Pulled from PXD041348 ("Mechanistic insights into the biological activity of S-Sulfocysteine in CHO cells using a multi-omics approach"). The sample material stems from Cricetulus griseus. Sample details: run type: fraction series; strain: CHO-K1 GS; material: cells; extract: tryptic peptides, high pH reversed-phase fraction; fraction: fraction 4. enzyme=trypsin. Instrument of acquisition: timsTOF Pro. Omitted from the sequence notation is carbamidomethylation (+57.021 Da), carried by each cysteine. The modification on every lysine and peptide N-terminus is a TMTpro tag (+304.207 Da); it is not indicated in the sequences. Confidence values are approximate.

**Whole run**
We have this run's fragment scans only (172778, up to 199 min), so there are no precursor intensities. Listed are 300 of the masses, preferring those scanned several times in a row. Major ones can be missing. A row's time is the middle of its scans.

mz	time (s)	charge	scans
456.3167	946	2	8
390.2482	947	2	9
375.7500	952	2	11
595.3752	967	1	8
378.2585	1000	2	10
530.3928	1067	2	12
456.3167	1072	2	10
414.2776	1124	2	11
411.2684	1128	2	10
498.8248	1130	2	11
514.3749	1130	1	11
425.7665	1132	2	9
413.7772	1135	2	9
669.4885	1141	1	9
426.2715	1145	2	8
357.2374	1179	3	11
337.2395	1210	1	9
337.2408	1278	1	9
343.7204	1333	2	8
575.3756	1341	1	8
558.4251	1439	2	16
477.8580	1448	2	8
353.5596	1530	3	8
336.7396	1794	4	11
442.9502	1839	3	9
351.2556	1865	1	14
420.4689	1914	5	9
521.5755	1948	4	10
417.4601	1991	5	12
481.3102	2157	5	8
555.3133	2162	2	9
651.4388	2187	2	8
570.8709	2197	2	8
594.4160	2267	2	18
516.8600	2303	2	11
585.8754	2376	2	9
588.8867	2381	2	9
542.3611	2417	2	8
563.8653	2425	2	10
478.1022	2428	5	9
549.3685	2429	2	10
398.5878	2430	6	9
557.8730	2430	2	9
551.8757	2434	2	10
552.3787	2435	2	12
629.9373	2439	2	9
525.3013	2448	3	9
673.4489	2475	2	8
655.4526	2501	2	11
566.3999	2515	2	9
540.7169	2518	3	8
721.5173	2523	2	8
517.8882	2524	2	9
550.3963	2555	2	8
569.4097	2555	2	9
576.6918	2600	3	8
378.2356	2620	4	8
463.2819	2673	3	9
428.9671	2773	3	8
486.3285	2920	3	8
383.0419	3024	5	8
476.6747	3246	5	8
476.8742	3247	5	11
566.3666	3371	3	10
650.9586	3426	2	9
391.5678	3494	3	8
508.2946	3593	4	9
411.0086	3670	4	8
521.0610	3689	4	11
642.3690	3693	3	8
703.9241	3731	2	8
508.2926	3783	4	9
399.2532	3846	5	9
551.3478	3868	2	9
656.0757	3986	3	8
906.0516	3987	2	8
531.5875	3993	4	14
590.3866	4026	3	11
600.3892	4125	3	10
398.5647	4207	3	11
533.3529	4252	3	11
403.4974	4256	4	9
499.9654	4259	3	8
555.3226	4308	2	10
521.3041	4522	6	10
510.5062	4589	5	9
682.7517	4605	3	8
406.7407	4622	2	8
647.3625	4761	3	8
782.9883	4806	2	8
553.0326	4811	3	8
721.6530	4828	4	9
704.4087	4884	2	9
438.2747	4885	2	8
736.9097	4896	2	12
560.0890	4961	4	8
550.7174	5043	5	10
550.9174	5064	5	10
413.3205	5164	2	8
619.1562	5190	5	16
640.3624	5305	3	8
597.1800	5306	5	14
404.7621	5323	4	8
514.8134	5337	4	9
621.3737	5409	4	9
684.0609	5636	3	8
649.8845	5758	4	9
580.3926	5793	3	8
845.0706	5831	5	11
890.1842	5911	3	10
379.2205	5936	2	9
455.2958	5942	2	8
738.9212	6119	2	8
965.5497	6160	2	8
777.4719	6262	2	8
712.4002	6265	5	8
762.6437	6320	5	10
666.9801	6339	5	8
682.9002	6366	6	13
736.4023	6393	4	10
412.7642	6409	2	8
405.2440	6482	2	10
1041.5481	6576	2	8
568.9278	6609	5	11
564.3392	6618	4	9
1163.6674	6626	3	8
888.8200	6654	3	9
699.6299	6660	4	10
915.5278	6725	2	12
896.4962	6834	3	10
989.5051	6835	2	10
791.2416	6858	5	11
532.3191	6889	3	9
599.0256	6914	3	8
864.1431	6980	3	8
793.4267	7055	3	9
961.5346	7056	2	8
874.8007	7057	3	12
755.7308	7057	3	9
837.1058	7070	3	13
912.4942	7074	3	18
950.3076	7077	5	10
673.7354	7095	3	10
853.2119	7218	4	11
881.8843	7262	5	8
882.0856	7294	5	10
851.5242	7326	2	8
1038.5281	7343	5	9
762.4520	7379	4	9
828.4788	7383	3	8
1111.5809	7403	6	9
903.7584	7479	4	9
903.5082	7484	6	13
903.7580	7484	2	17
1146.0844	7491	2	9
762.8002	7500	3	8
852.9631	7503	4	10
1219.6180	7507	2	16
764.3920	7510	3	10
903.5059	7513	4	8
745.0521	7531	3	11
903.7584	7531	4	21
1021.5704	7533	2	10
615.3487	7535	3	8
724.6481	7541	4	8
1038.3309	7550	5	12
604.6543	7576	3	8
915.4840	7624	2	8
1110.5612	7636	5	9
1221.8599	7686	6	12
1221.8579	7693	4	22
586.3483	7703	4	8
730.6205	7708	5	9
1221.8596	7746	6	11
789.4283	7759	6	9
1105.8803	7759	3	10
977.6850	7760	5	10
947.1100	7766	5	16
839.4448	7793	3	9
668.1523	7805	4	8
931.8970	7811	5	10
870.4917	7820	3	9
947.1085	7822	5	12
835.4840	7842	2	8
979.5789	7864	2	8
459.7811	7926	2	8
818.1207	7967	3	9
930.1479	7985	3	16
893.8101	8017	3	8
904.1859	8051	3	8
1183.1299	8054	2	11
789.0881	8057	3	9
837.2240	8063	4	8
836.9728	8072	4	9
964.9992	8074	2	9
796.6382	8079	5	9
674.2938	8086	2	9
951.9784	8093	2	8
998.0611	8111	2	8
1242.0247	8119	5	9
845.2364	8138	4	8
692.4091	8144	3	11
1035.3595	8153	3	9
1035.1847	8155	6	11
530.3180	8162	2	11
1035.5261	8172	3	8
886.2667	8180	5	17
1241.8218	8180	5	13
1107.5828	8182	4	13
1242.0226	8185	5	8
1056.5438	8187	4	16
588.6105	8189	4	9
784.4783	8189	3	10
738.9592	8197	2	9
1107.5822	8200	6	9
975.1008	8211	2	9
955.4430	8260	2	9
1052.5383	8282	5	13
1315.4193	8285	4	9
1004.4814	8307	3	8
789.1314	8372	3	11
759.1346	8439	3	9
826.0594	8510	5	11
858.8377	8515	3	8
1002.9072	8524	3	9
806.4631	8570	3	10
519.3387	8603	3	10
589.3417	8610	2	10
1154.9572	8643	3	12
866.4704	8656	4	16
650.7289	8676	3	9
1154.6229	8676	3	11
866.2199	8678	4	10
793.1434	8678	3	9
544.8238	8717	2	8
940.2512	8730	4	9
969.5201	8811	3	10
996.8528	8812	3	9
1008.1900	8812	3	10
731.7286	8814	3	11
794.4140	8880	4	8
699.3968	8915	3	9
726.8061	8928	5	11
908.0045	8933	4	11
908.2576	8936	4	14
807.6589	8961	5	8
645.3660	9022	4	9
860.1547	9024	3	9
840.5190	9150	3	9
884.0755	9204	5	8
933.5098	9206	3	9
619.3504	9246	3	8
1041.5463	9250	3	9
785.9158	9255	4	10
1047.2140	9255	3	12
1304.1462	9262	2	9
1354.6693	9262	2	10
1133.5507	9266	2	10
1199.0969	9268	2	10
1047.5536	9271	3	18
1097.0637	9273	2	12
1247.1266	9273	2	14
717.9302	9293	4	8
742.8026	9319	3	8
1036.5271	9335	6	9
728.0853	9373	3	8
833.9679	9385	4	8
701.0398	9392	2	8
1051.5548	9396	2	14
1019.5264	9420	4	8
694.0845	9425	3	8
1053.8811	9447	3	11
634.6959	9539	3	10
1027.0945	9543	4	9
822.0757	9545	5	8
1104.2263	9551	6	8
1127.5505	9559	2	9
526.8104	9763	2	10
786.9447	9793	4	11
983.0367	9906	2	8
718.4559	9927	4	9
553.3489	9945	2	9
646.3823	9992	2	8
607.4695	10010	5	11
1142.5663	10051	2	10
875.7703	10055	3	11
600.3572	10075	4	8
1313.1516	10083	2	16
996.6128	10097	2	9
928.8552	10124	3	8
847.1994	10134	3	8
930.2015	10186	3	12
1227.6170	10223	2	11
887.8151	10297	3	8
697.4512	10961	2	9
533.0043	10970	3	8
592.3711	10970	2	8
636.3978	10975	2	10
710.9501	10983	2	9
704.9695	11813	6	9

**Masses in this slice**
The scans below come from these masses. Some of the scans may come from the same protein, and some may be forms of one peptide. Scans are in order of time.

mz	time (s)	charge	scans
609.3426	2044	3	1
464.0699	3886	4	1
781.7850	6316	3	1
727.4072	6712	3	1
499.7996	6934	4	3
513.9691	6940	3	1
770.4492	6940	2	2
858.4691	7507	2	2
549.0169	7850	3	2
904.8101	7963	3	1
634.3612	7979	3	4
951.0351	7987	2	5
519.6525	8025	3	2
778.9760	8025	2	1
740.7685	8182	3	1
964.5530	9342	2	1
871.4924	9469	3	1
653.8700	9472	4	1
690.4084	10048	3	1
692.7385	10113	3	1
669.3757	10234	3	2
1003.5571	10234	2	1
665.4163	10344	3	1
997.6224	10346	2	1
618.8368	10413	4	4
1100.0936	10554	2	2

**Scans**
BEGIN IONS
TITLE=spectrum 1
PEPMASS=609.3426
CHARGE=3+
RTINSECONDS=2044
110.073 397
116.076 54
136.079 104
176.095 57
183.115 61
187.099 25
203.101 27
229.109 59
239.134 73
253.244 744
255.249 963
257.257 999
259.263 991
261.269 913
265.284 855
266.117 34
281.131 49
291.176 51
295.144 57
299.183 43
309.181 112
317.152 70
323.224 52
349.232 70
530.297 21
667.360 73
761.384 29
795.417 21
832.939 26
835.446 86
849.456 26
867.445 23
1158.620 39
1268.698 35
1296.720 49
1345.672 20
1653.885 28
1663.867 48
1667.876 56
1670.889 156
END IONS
Annotation: no ion series assigned
Best match: no confident match

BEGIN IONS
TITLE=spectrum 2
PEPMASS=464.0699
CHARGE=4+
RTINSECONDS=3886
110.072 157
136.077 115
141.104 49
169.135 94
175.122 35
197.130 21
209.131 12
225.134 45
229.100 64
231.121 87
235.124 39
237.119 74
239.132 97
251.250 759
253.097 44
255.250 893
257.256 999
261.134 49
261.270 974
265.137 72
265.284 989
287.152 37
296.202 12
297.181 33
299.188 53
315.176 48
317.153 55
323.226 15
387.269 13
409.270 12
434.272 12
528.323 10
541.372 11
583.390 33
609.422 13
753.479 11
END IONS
Annotation:
175.12 y1
387.27 y3
583.39 y5
Best match: TKKPVVIR
Confidence: toss-up
Other contenders: nothing close
Protein: Isoleucine--tRNA ligase, mitochondrial (Iars2, A0A8C2MXZ6), if the peptide is right

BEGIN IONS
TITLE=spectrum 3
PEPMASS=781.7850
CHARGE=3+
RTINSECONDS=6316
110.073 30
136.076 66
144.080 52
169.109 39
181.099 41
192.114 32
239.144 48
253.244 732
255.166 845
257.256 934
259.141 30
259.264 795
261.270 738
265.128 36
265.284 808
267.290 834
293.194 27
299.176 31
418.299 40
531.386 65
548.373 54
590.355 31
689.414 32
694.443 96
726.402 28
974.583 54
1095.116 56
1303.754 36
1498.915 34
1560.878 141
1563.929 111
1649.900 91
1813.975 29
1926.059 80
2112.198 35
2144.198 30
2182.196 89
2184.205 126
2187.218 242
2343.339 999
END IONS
Annotation:
726.40 y10^2
1649.90 y12
1926.06 y14
418.30 b1
531.39 b2
694.44 b3
1303.75 b9
2343.34 prec
136.08 imm. Y
Best match: IIYPTAPSRPYTPMK
Confidence: very likely
Other contenders: nothing close
Protein: Lysophospholipase-like protein 1 (Lyplal1, A0A8C2QJB4)

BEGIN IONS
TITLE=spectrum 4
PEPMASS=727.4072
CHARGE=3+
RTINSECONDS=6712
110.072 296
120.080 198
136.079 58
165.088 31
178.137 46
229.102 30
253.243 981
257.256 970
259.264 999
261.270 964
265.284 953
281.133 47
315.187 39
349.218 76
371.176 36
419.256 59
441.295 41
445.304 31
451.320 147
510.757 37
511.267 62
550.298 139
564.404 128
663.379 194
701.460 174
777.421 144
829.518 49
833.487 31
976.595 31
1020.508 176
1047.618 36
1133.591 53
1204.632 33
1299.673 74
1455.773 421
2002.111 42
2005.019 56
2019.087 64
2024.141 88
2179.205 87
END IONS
Annotation:
451.32 y1
564.40 y2
701.46 y3
829.52 y4
976.60 y5
1047.62 y6
419.26 b1
550.30 b2
663.38 b3
777.42 b4
1020.51 b6
1133.59 b7
1204.63 b8
110.07 imm. H
120.08 imm. F
Best match: NMLNQDLAFQHIK
Confidence: near certain
Other contenders: nothing close
Protein: Lysophospholipase-like protein 1 (Lyplal1, A0A8C2QJB4)

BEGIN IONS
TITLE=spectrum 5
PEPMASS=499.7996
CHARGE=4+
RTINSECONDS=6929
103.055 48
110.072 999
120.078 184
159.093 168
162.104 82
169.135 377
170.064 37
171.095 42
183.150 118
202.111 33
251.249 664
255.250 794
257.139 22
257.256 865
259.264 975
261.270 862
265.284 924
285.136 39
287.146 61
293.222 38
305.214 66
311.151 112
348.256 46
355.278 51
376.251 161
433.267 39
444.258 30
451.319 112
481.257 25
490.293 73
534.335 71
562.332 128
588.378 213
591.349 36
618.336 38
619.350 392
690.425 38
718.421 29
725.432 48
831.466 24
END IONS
Annotation:
451.32 y1
588.38 y2
725.43 y3
376.25 b1
562.33 b2
619.35 b3
718.42 b4
348.26 a1
534.34 a2
690.43 a4
481.26 int PVFH
110.07 imm. H
120.08 imm. F
159.09 imm. W
305.21 intact tag
Best match: AWGVPIPVFHHK
Confidence: near certain
Other contenders: nothing close
Protein: Isoleucine--tRNA ligase, mitochondrial (Iars2, A0A8C2MXZ6)

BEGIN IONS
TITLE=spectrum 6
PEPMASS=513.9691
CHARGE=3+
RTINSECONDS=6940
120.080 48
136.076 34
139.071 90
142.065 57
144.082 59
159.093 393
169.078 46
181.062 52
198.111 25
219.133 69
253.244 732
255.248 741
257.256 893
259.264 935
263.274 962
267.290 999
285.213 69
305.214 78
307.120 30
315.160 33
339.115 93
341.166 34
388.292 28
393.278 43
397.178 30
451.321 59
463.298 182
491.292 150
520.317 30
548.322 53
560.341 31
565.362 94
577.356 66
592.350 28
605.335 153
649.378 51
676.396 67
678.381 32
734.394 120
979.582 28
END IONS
Annotation:
451.32 y1
565.36 y2
491.29 b1
734.39 b3
676.40 y3-NH3
463.30 a1
649.38 a2
159.09 imm. W
305.21 intact tag
Best match: WWGLQNK
Confidence: very likely
Other contenders: nothing close
Protein: Phosphatidylinositol transfer protein alpha isoform (Pitpna, A0A9J7GF23)

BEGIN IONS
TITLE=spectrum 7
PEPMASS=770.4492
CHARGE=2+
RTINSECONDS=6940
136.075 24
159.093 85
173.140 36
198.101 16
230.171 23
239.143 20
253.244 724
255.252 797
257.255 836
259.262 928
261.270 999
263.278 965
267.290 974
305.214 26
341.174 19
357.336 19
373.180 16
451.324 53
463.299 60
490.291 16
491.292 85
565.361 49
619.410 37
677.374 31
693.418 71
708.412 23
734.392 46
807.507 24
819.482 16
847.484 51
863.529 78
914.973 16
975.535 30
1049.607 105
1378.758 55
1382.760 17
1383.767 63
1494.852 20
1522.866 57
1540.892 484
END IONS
The same neutral mass as scan 6, at another charge and at about the same time. The peaks in common include that scan's b1, b3, y1 and y2.
Annotation:
451.32 y1
565.36 y2
693.42 y3
863.53 y5
1049.61 y6
491.29 b1
677.37 b2
734.39 b3
847.48 b4
975.54 b5
463.30 a1
819.48 a4
159.09 imm. W
305.21 intact tag
Best match: WWGLQNK
Confidence: very likely
Other contenders: nothing close
Protein: Phosphatidylinositol transfer protein alpha isoform (Pitpna, A0A9J7GF23)

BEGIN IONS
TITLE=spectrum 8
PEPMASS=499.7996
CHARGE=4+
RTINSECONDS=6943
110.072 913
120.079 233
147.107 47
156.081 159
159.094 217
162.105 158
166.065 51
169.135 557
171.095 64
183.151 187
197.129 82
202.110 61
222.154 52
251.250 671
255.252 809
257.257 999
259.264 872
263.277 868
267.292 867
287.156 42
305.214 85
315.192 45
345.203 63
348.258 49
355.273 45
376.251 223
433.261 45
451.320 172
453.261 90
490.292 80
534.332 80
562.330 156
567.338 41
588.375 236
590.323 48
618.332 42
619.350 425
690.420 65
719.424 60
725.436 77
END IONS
Same precursor as scan 5 and at about the same time. Shared peaks include that scan's b1, b2, b3, y1, y2 and y3.
Annotation:
451.32 y1
588.38 y2
725.44 y3
376.25 b1
562.33 b2
619.35 b3
348.26 a1
534.33 a2
110.07 imm. H
120.08 imm. F
159.09 imm. W
305.21 intact tag
Best match: AWGVPIPVFHHK
Confidence: near certain
Other contenders: nothing close
Protein: Isoleucine--tRNA ligase, mitochondrial (Iars2, A0A8C2MXZ6)

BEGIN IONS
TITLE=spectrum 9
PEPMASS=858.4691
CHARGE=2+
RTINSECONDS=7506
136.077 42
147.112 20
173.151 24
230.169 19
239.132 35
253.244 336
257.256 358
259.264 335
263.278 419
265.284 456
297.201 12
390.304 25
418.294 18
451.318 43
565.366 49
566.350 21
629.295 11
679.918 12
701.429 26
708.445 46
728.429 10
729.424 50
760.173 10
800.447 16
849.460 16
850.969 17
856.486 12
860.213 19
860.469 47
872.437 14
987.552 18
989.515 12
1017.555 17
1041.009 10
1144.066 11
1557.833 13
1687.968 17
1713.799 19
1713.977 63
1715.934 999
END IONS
Annotation:
451.32 y1
566.35 y2
418.29 b1
565.37 b2
728.43 b3
856.49 b4
390.30 a1
849.46 prec-H2O^2
1715.93 prec
136.08 imm. Y
Best match: LFYQMYDK
Confidence: very likely
Other contenders: nothing close
Protein: Isoleucine--tRNA ligase, mitochondrial (Iars2, A0A8C2MXZ6)

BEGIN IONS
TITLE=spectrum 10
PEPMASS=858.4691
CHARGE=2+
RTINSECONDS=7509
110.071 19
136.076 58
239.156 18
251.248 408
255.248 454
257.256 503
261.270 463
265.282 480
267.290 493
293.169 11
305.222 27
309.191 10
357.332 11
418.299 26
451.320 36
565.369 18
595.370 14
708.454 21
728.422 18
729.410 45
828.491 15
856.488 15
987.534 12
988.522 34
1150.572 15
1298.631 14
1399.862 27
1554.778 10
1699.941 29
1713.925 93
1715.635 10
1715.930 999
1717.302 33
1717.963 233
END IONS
The same precursor as scan 9 and at about the same time. The peaks in common include that scan's b1, b2, b3, b4 and y1.
Annotation:
451.32 y1
729.41 y3
988.52 y5
1298.63 y7
418.30 b1
565.37 b2
728.42 b3
856.49 b4
987.53 b5
1150.57 b6
828.49 a4
1715.93 prec
136.08 imm. Y
Best match: LFYQMYDK
Confidence: very likely
Other contenders: nothing close
Protein: Isoleucine--tRNA ligase, mitochondrial (Iars2, A0A8C2MXZ6)

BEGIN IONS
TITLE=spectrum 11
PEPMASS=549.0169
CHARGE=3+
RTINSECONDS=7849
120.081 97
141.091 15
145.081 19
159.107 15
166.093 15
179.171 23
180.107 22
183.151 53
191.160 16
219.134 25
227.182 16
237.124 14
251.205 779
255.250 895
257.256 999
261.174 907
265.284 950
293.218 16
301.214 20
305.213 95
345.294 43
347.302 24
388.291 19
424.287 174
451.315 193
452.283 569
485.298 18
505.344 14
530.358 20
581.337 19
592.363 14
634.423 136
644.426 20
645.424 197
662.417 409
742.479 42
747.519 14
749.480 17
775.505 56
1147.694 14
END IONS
Annotation:
451.32 y1
645.42 y3
742.48 y4
452.28 b1
662.42 b3
775.51 b4
530.36 y2-H2O
424.29 a1
634.42 a3
120.08 imm. F
305.21 intact tag
Best match: FPLLQPPPK
Confidence: near certain
Other contenders: nothing close
Protein: Isoleucine--tRNA ligase, mitochondrial (Iars2, A0A8C2MXZ6)

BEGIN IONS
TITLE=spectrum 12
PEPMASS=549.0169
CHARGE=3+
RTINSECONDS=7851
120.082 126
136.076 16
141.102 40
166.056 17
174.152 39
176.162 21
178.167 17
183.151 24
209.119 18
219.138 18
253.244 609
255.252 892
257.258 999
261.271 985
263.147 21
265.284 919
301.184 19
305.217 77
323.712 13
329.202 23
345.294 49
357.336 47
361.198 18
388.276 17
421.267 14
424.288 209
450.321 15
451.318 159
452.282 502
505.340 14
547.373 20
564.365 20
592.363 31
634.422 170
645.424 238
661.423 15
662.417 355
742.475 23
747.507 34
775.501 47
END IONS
Same precursor as scan 11 and at about the same time. The peaks in common include that scan's b1, b3, b4, y1, y3 and y4.
Annotation:
451.32 y1
645.42 y3
742.48 y4
452.28 b1
662.42 b3
775.50 b4
424.29 a1
634.42 a3
747.51 a4
120.08 imm. F
Best match: FPLLQPPPK
Confidence: near certain
Other contenders: nothing close
Protein: Isoleucine--tRNA ligase, mitochondrial (Iars2, A0A8C2MXZ6)

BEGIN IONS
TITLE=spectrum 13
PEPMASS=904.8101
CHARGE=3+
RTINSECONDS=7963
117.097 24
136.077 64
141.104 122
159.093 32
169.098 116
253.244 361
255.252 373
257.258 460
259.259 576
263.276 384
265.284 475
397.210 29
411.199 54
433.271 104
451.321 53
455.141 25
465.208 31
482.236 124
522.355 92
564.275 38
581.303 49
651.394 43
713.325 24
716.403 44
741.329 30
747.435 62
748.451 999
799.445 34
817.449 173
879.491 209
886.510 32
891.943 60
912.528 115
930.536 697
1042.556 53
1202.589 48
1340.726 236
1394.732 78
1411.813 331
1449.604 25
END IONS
Annotation:
451.32 y1
522.36 y2
651.39 y3
748.45 y4
879.49 y5
1042.56 y6
1202.59 y7
891.94 y13^2
433.27 b1
716.40 b3
817.45 b4
930.54 b5
1340.73 b9
799.45 b4-H2O
912.53 b5-H2O
1394.73 b10-NH3
169.10 int PA
411.20 int PANQ
455.14 int CYM
482.24 int PANQA
581.30 int PANQAV
136.08 imm. Y
159.09 imm. W
Best match: QPWTIPANQAVCYMPEAK
Confidence: near certain
Other contenders: nothing close
Protein: Isoleucine--tRNA ligase, mitochondrial (Iars2, A0A8C2MXZ6)

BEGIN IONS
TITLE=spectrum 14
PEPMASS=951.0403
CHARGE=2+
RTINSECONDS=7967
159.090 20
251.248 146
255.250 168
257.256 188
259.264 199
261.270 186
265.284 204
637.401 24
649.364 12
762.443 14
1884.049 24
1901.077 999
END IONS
Annotation:
637.40 y2
649.36 b3
762.44 b4
1901.08 prec
159.09 imm. W
Best match: TGWINTSSIWK
Confidence: very likely
Other contenders: nothing close
Protein: Isoleucine--tRNA ligase, mitochondrial (Iars2, A0A8C2MXZ6)

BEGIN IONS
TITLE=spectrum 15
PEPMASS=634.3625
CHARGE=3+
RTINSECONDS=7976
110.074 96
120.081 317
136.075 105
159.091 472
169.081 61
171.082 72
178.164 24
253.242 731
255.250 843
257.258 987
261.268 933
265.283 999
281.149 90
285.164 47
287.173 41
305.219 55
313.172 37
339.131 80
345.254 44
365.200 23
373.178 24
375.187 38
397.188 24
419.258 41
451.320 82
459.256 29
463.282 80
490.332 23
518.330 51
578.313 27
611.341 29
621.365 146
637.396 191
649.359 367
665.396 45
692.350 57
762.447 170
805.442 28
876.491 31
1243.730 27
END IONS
The same neutral mass as scan 14, at another charge and at about the same time. Shared peaks include that scan's b3, b4 and y2.
Annotation:
451.32 y1
637.40 y2
419.26 y4^2
463.28 b2
649.36 b3
762.45 b4
876.49 b5
621.37 a3
159.09 imm. W
Best match: TGWINTSSIWK
Confidence: near certain
Other contenders: nothing close
Protein: Isoleucine--tRNA ligase, mitochondrial (Iars2, A0A8C2MXZ6)

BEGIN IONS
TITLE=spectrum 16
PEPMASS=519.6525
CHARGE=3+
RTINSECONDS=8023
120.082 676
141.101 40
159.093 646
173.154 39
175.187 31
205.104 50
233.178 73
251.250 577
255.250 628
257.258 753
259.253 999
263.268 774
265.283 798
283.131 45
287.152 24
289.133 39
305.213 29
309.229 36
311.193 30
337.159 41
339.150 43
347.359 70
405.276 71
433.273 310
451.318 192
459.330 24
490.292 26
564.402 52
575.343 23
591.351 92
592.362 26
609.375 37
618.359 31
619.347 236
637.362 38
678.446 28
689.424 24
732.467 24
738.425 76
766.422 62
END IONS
Annotation:
451.32 y1
564.40 y2
678.45 y3
433.27 b1
619.35 b2
766.42 b3
405.28 a1
591.35 a2
738.43 a3
120.08 imm. F
159.09 imm. W
305.21 intact tag
Best match: QWFINIK
Confidence: very likely
Other contenders: nothing close
Protein: Isoleucine--tRNA ligase, mitochondrial (Iars2, A0A8C2MXZ6)

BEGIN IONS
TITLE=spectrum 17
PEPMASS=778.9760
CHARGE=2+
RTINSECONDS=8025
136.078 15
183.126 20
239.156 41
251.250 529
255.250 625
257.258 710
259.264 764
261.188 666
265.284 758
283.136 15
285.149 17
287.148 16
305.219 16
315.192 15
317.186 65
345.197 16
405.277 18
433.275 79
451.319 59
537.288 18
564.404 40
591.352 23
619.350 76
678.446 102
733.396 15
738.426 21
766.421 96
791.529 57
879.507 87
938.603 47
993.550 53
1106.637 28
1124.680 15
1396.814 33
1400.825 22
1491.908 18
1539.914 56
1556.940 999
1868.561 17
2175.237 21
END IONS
The same neutral mass as scan 16, in a different charge state and at about the same time. The peaks in common include that scan's b1, b2, b3, y1, y2 and y3.
Annotation:
451.32 y1
564.40 y2
678.45 y3
791.53 y4
938.60 y5
1124.68 y6
433.28 b1
619.35 b2
766.42 b3
879.51 b4
993.55 b5
1106.64 b6
405.28 a1
591.35 a2
738.43 a3
1556.94 prec
Best match: QWFINIK
Confidence: very likely
Other contenders: nothing close
Protein: Isoleucine--tRNA ligase, mitochondrial (Iars2, A0A8C2MXZ6)

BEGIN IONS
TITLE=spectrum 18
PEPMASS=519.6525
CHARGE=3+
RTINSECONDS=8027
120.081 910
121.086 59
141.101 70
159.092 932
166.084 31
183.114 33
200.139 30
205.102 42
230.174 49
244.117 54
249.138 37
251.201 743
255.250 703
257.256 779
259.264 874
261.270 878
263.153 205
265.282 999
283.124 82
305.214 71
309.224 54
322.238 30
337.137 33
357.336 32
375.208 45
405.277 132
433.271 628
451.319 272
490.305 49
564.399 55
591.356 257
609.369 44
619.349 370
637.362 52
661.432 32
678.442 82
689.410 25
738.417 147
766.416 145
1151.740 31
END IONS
The same precursor as scan 16 and at about the same time. The peaks in common include scan 16's b1, b2, b3, y1, y2 and y3.
Annotation:
451.32 y1
564.40 y2
678.44 y3
433.27 b1
619.35 b2
766.42 b3
405.28 a1
591.36 a2
738.42 a3
120.08 imm. F
159.09 imm. W
305.21 intact tag
121.09 imm. F isotope
Best match: QWFINIK
Confidence: near certain
Other contenders: nothing close
Protein: Isoleucine--tRNA ligase, mitochondrial (Iars2, A0A8C2MXZ6)

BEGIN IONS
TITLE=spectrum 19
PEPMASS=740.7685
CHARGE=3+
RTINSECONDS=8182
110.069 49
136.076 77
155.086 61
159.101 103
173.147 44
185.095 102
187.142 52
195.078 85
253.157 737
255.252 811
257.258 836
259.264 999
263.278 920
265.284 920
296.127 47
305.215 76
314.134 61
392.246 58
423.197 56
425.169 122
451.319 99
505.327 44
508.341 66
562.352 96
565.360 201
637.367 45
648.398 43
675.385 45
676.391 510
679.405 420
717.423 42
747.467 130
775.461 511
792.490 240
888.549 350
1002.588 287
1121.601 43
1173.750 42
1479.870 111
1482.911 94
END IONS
Annotation:
451.32 y1
508.34 y2
565.36 y3
679.41 y4
792.49 y5
392.25 b1
505.33 b2
562.35 b3
676.39 b4
775.46 b5
888.55 b6
1002.59 b7
648.40 a4
747.47 a5
314.13 int PDT
305.22 intact tag
Best match: SLGNVINPDTIINGGK
Confidence: near certain
Other contenders: nothing close
Protein: Isoleucine--tRNA ligase, mitochondrial (Iars2, A0A8C2MXZ6)

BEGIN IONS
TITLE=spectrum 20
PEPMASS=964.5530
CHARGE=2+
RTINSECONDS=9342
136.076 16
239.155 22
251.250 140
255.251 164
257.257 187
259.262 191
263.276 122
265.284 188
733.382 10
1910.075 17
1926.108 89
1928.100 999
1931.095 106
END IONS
Annotation:
1928.10 prec
136.08 imm. Y
Best match: ELSSFYFSIVK
Confidence: toss-up
Other contenders: nothing close
Protein: Isoleucine--tRNA ligase, mitochondrial (Iars2, A0A8C2MXZ6), if the peptide is right

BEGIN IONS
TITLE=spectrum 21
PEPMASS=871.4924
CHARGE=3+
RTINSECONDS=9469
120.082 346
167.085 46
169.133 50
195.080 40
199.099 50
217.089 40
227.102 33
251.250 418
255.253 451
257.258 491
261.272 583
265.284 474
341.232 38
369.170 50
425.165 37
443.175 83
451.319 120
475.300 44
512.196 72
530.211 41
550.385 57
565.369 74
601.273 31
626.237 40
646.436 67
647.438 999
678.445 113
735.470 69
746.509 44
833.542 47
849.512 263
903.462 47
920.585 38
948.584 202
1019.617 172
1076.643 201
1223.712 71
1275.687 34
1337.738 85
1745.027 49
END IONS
Annotation:
451.32 y1
550.39 y2
647.44 y3
746.51 y4
833.54 y5
1275.69 y9
565.37 b2
678.45 b3
735.47 b4
849.51 b5
948.58 b6
1019.62 b7
1076.64 b8
1223.71 b9
1337.74 b10
920.59 a6
227.10 int PE
443.18 int PETD
530.21 int PETDS
120.08 imm. F
Best match: FLLGNVAGFNPETDSVPVK
Confidence: near certain
Other contenders: nothing close
Protein: Isoleucine--tRNA ligase, mitochondrial (Iars2, A0A8C2MXZ6)

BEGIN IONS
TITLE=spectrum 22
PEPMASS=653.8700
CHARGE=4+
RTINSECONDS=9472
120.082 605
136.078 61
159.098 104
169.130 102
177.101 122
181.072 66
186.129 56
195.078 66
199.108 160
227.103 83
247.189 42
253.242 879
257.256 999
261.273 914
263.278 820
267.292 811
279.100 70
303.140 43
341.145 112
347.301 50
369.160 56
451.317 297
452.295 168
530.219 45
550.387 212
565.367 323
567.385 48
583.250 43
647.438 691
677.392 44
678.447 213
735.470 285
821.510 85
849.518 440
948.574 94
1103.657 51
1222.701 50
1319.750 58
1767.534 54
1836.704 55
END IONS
Same neutral mass as scan 21, in a different charge state and at about the same time. The peaks in common include scan 21's b2, b3, b4, b5, b6, y1, y2 and y3.
Annotation:
451.32 y1
550.39 y2
647.44 y3
565.37 b2
678.45 b3
735.47 b4
849.52 b5
948.57 b6
1319.75 b10-H2O
341.15 int NPE
120.08 imm. F
Best match: FLLGNVAGFNPETDSVPVK
Confidence: very likely
Other contenders: nothing close
Protein: Isoleucine--tRNA ligase, mitochondrial (Iars2, A0A8C2MXZ6)

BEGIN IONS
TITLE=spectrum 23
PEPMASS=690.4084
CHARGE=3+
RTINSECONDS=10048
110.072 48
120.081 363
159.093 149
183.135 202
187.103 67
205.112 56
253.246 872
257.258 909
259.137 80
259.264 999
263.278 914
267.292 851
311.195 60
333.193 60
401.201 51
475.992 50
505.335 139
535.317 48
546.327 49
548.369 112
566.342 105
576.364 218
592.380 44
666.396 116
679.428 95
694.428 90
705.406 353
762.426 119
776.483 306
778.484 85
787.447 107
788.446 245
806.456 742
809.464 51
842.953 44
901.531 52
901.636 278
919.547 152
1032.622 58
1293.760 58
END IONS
Annotation:
566.34 y2
679.43 y3
776.48 y4
505.34 b2
576.36 b3
705.41 b4
806.46 b5
919.55 b6
1032.62 b7
788.45 b5-H2O
901.53 b6-H2O
548.37 a3
120.08 imm. F
Best match: SLAETILNFPLDK
Confidence: near certain
Other contenders: nothing close
Protein: Exonuclease 3'-5' domain-containing protein 2 (A0A8C2MUH5)

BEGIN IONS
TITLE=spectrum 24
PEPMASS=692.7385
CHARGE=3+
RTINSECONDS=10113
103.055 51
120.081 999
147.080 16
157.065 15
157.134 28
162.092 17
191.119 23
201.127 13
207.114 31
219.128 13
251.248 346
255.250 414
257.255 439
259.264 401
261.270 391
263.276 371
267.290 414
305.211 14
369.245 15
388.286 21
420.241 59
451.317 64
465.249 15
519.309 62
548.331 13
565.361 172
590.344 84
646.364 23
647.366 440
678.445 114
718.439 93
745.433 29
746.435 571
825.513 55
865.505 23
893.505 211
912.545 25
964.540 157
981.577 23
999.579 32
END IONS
Annotation:
451.32 y1
565.36 y2
678.45 y3
825.51 y4
912.55 y5
999.58 y6
420.24 b1
519.31 b2
590.34 b3
647.37 b4
746.44 b5
893.51 b6
964.54 b7
548.33 y2-NH3
718.44 a5
865.51 a6
120.08 imm. F
305.21 intact tag
Best match: DVAGVFALSSFLNK
Confidence: near certain
Other contenders: nothing close
Protein: Lysophospholipase-like protein 1 (Lyplal1, A0A8C2QJB4)

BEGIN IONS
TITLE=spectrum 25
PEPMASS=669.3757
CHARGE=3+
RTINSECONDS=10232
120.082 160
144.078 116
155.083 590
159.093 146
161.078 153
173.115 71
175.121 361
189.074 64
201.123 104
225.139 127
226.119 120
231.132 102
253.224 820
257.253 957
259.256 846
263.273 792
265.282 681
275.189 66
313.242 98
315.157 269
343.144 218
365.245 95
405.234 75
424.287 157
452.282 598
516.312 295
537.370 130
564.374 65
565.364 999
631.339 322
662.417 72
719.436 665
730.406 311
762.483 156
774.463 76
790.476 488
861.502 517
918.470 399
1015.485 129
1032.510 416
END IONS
Annotation:
175.12 y1
516.31 y4
631.34 y5
730.41 y6
918.47 y8
1032.51 y9
452.28 b1
565.36 b2
662.42 b3
719.44 b4
790.48 b5
1015.49 y9-NH3
424.29 a1
537.37 a2
762.48 a5
226.12 int PGA
120.08 imm. F
Best match: FIPGAALNGMVDLLDR
Confidence: near certain
Other contenders: nothing close
Protein: Isoleucine--tRNA ligase, mitochondrial (Iars2, A0A8C2MXZ6)

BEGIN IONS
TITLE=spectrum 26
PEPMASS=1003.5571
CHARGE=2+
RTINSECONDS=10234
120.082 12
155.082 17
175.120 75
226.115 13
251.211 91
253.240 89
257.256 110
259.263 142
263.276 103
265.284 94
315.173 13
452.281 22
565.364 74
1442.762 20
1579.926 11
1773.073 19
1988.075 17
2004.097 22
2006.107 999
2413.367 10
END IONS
Same neutral mass as scan 25, at another charge and at about the same time. Recurring here: that scan's b1, b2 and y1.
Annotation:
175.12 y1
452.28 b1
565.36 b2
2006.11 prec
120.08 imm. F
Best match: FIPGAALNGMVDLLDR
Confidence: toss-up
Other contenders: nothing close
Protein: Isoleucine--tRNA ligase, mitochondrial (Iars2, A0A8C2MXZ6), if the peptide is right

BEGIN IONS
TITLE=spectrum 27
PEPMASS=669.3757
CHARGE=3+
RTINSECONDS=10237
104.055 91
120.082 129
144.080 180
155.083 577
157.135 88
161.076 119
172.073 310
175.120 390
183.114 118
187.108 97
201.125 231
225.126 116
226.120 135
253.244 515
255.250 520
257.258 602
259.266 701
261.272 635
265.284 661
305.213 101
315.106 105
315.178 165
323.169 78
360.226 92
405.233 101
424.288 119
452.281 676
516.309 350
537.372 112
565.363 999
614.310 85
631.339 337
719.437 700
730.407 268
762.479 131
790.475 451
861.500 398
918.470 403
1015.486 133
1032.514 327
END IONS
Same precursor as scan 25 and at about the same time. The peaks in common include scan 25's b4, b5, y1, y4, y5, y6, y8 and y9.
Annotation:
175.12 y1
516.31 y4
631.34 y5
730.41 y6
918.47 y8
1032.51 y9
452.28 b1
565.36 b2
719.44 b4
790.48 b5
861.50 b6
614.31 y5-NH3
1015.49 y9-NH3
424.29 a1
537.37 a2
762.48 a5
172.07 int NG
226.12 int PGA
104.06 imm. M
120.08 imm. F
305.21 intact tag
Best match: FIPGAALNGMVDLLDR
Confidence: near certain
Other contenders: nothing close
Protein: Isoleucine--tRNA ligase, mitochondrial (Iars2, A0A8C2MXZ6)

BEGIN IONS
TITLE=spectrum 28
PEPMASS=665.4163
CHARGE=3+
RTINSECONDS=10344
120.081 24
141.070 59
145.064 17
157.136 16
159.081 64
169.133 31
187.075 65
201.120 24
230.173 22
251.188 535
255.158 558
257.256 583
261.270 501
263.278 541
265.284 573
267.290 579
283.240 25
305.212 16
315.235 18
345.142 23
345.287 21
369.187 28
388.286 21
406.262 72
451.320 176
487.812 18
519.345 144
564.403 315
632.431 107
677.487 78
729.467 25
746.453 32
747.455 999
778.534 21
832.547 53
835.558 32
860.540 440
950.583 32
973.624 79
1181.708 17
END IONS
Annotation:
451.32 y1
564.40 y2
677.49 y3
778.53 y4
835.56 y5
950.58 y6
406.26 b1
519.35 b2
632.43 b3
747.46 b4
860.54 b5
973.62 b6
832.55 a5
345.14 int ADGT
305.21 intact tag
Best match: TLLDILADGTILK
Confidence: near certain
Other contenders: nothing close
Protein: Exonuclease 3'-5' domain-containing protein 2 (A0A8C2MUH5)

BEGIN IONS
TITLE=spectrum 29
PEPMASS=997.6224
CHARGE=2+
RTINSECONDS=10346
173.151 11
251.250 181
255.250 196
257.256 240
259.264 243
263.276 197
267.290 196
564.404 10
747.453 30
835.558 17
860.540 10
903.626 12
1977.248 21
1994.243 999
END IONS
The same neutral mass as scan 28, in a different charge state and at about the same time. The peaks in common include that scan's b4, b5, y2 and y5.
Annotation:
564.40 y2
835.56 y5
747.45 b4
860.54 b5
1994.24 prec
Best match: TLLDILADGTILK
Confidence: very likely
Other contenders: nothing close
Protein: Exonuclease 3'-5' domain-containing protein 2 (A0A8C2MUH5)

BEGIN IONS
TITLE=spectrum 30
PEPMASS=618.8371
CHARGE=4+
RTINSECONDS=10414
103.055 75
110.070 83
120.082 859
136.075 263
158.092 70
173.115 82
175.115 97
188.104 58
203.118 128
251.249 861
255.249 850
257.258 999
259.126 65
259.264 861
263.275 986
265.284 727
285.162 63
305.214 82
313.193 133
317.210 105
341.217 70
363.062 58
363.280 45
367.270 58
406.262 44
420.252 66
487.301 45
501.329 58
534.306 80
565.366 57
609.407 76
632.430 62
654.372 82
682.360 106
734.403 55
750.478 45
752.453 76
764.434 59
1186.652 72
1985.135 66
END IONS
Annotation: no ion series assigned
Best match: none found

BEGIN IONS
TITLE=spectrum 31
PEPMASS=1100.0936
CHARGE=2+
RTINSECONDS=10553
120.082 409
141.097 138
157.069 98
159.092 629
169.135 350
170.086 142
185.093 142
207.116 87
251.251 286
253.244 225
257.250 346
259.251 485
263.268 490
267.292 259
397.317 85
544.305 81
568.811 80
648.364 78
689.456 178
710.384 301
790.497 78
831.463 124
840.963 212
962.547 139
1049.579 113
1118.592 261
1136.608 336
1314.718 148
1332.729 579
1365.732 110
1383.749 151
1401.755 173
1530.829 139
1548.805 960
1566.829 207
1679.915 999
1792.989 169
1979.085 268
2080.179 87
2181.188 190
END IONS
Annotation:
689.46 b4
790.50 b5
962.55 b7
1049.58 b8
1136.61 b9
1332.73 b11
1566.83 b13
1679.92 b14
1792.99 b15
1979.09 b16
1118.59 b9-H2O
1314.72 b11-H2O
1401.76 b12-H2O
185.09 int SP
120.08 imm. F
159.09 imm. W
Best match: LASLTDGSSPVSFLIWTT
Confidence: near certain
Other contenders: nothing close
Protein: Isoleucine--tRNA ligase, mitochondrial (Iars2, A0A8C2MXZ6)

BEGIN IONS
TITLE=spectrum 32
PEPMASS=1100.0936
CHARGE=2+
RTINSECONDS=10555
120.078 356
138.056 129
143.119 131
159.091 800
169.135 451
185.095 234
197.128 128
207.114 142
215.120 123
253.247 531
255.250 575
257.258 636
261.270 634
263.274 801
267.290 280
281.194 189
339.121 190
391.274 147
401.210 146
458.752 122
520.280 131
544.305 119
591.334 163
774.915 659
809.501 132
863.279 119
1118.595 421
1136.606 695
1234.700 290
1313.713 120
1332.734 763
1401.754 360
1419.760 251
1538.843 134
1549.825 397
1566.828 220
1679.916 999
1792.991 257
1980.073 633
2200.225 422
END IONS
The same precursor as scan 31 and at about the same time. The peaks in common include scan 31's b9, b11, b13, b14 and b15.
Annotation:
520.28 y4
1136.61 b9
1332.73 b11
1419.76 b12
1566.83 b13
1679.92 b14
1792.99 b15
1118.60 b9-H2O
1401.75 b12-H2O
1538.84 a13
120.08 imm. F
159.09 imm. W
Best match: LASLTDGSSPVSFLIWTT
Confidence: very likely
Other contenders: nothing close
Protein: Isoleucine--tRNA ligase, mitochondrial (Iars2, A0A8C2MXZ6)

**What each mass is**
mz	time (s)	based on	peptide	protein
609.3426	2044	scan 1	unlabelled	-
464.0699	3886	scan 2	TKKPVVIR (only a guess)	Iars2, if the peptide is right
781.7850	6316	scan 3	IIYPTAPSRPYTPMK	Lyplal1
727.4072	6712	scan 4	NMLNQDLAFQHIK	Lyplal1
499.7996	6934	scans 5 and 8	AWGVPIPVFHHK	Iars2
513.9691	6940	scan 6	WWGLQNK	Pitpna
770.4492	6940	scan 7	WWGLQNK	Pitpna
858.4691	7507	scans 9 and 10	LFYQMYDK	Iars2
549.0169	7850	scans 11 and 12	FPLLQPPPK	Iars2
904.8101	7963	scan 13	QPWTIPANQAVCYMPEAK	Iars2
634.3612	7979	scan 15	TGWINTSSIWK	Iars2
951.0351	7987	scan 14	TGWINTSSIWK	Iars2
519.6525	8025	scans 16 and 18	QWFINIK	Iars2
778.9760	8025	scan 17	QWFINIK	Iars2
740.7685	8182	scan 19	SLGNVINPDTIINGGK	Iars2
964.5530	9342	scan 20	ELSSFYFSIVK (uncertain)	Iars2, if the peptide is right
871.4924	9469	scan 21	FLLGNVAGFNPETDSVPVK	Iars2
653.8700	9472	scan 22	FLLGNVAGFNPETDSVPVK	Iars2
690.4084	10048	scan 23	SLAETILNFPLDK	Exonuclease 3'-5' domain-containing protein 2 (A0A8C2MUH5)
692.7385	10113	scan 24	DVAGVFALSSFLNK	Lyplal1
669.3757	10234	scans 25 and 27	FIPGAALNGMVDLLDR	Iars2
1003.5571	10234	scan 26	FIPGAALNGMVDLLDR (uncertain)	Iars2, if the peptide is right
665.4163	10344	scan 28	TLLDILADGTILK	Exonuclease 3'-5' domain-containing protein 2 (A0A8C2MUH5)
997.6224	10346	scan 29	TLLDILADGTILK	Exonuclease 3'-5' domain-containing protein 2 (A0A8C2MUH5)
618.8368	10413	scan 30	unlabelled	-
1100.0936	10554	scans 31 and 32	LASLTDGSSPVSFLIWTT	Iars2

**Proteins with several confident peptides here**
- Scans 3, 4 and 24: 3 peptides of Lysophospholipase-like protein 1 (Lyplal1, A0A8C2QJB4). These scans cover residues 44-71 and 141-154 of its 239 residues.
- Scans 5, 8, 9, 10, 11, 12, 13, 14, 15, 16, 17, 18, 19, 21, 22, 25, 27, 31 and 32: 10 peptides of Isoleucine--tRNA ligase, mitochondrial (Iars2, A0A8C2MXZ6). These scans cover residues 226-233, 273-317, 480-486, 501-516, 527-538, 668-683, 732-750 and 861-871 of its 1012 residues. Scans 2, 20 and 26 may belong here too.
- Scans 23, 28 and 29: 2 peptides of Exonuclease 3'-5' domain-containing protein 2 (A0A8C2MUH5). These scans cover residues 183-195 and 241-253 of its 653 residues.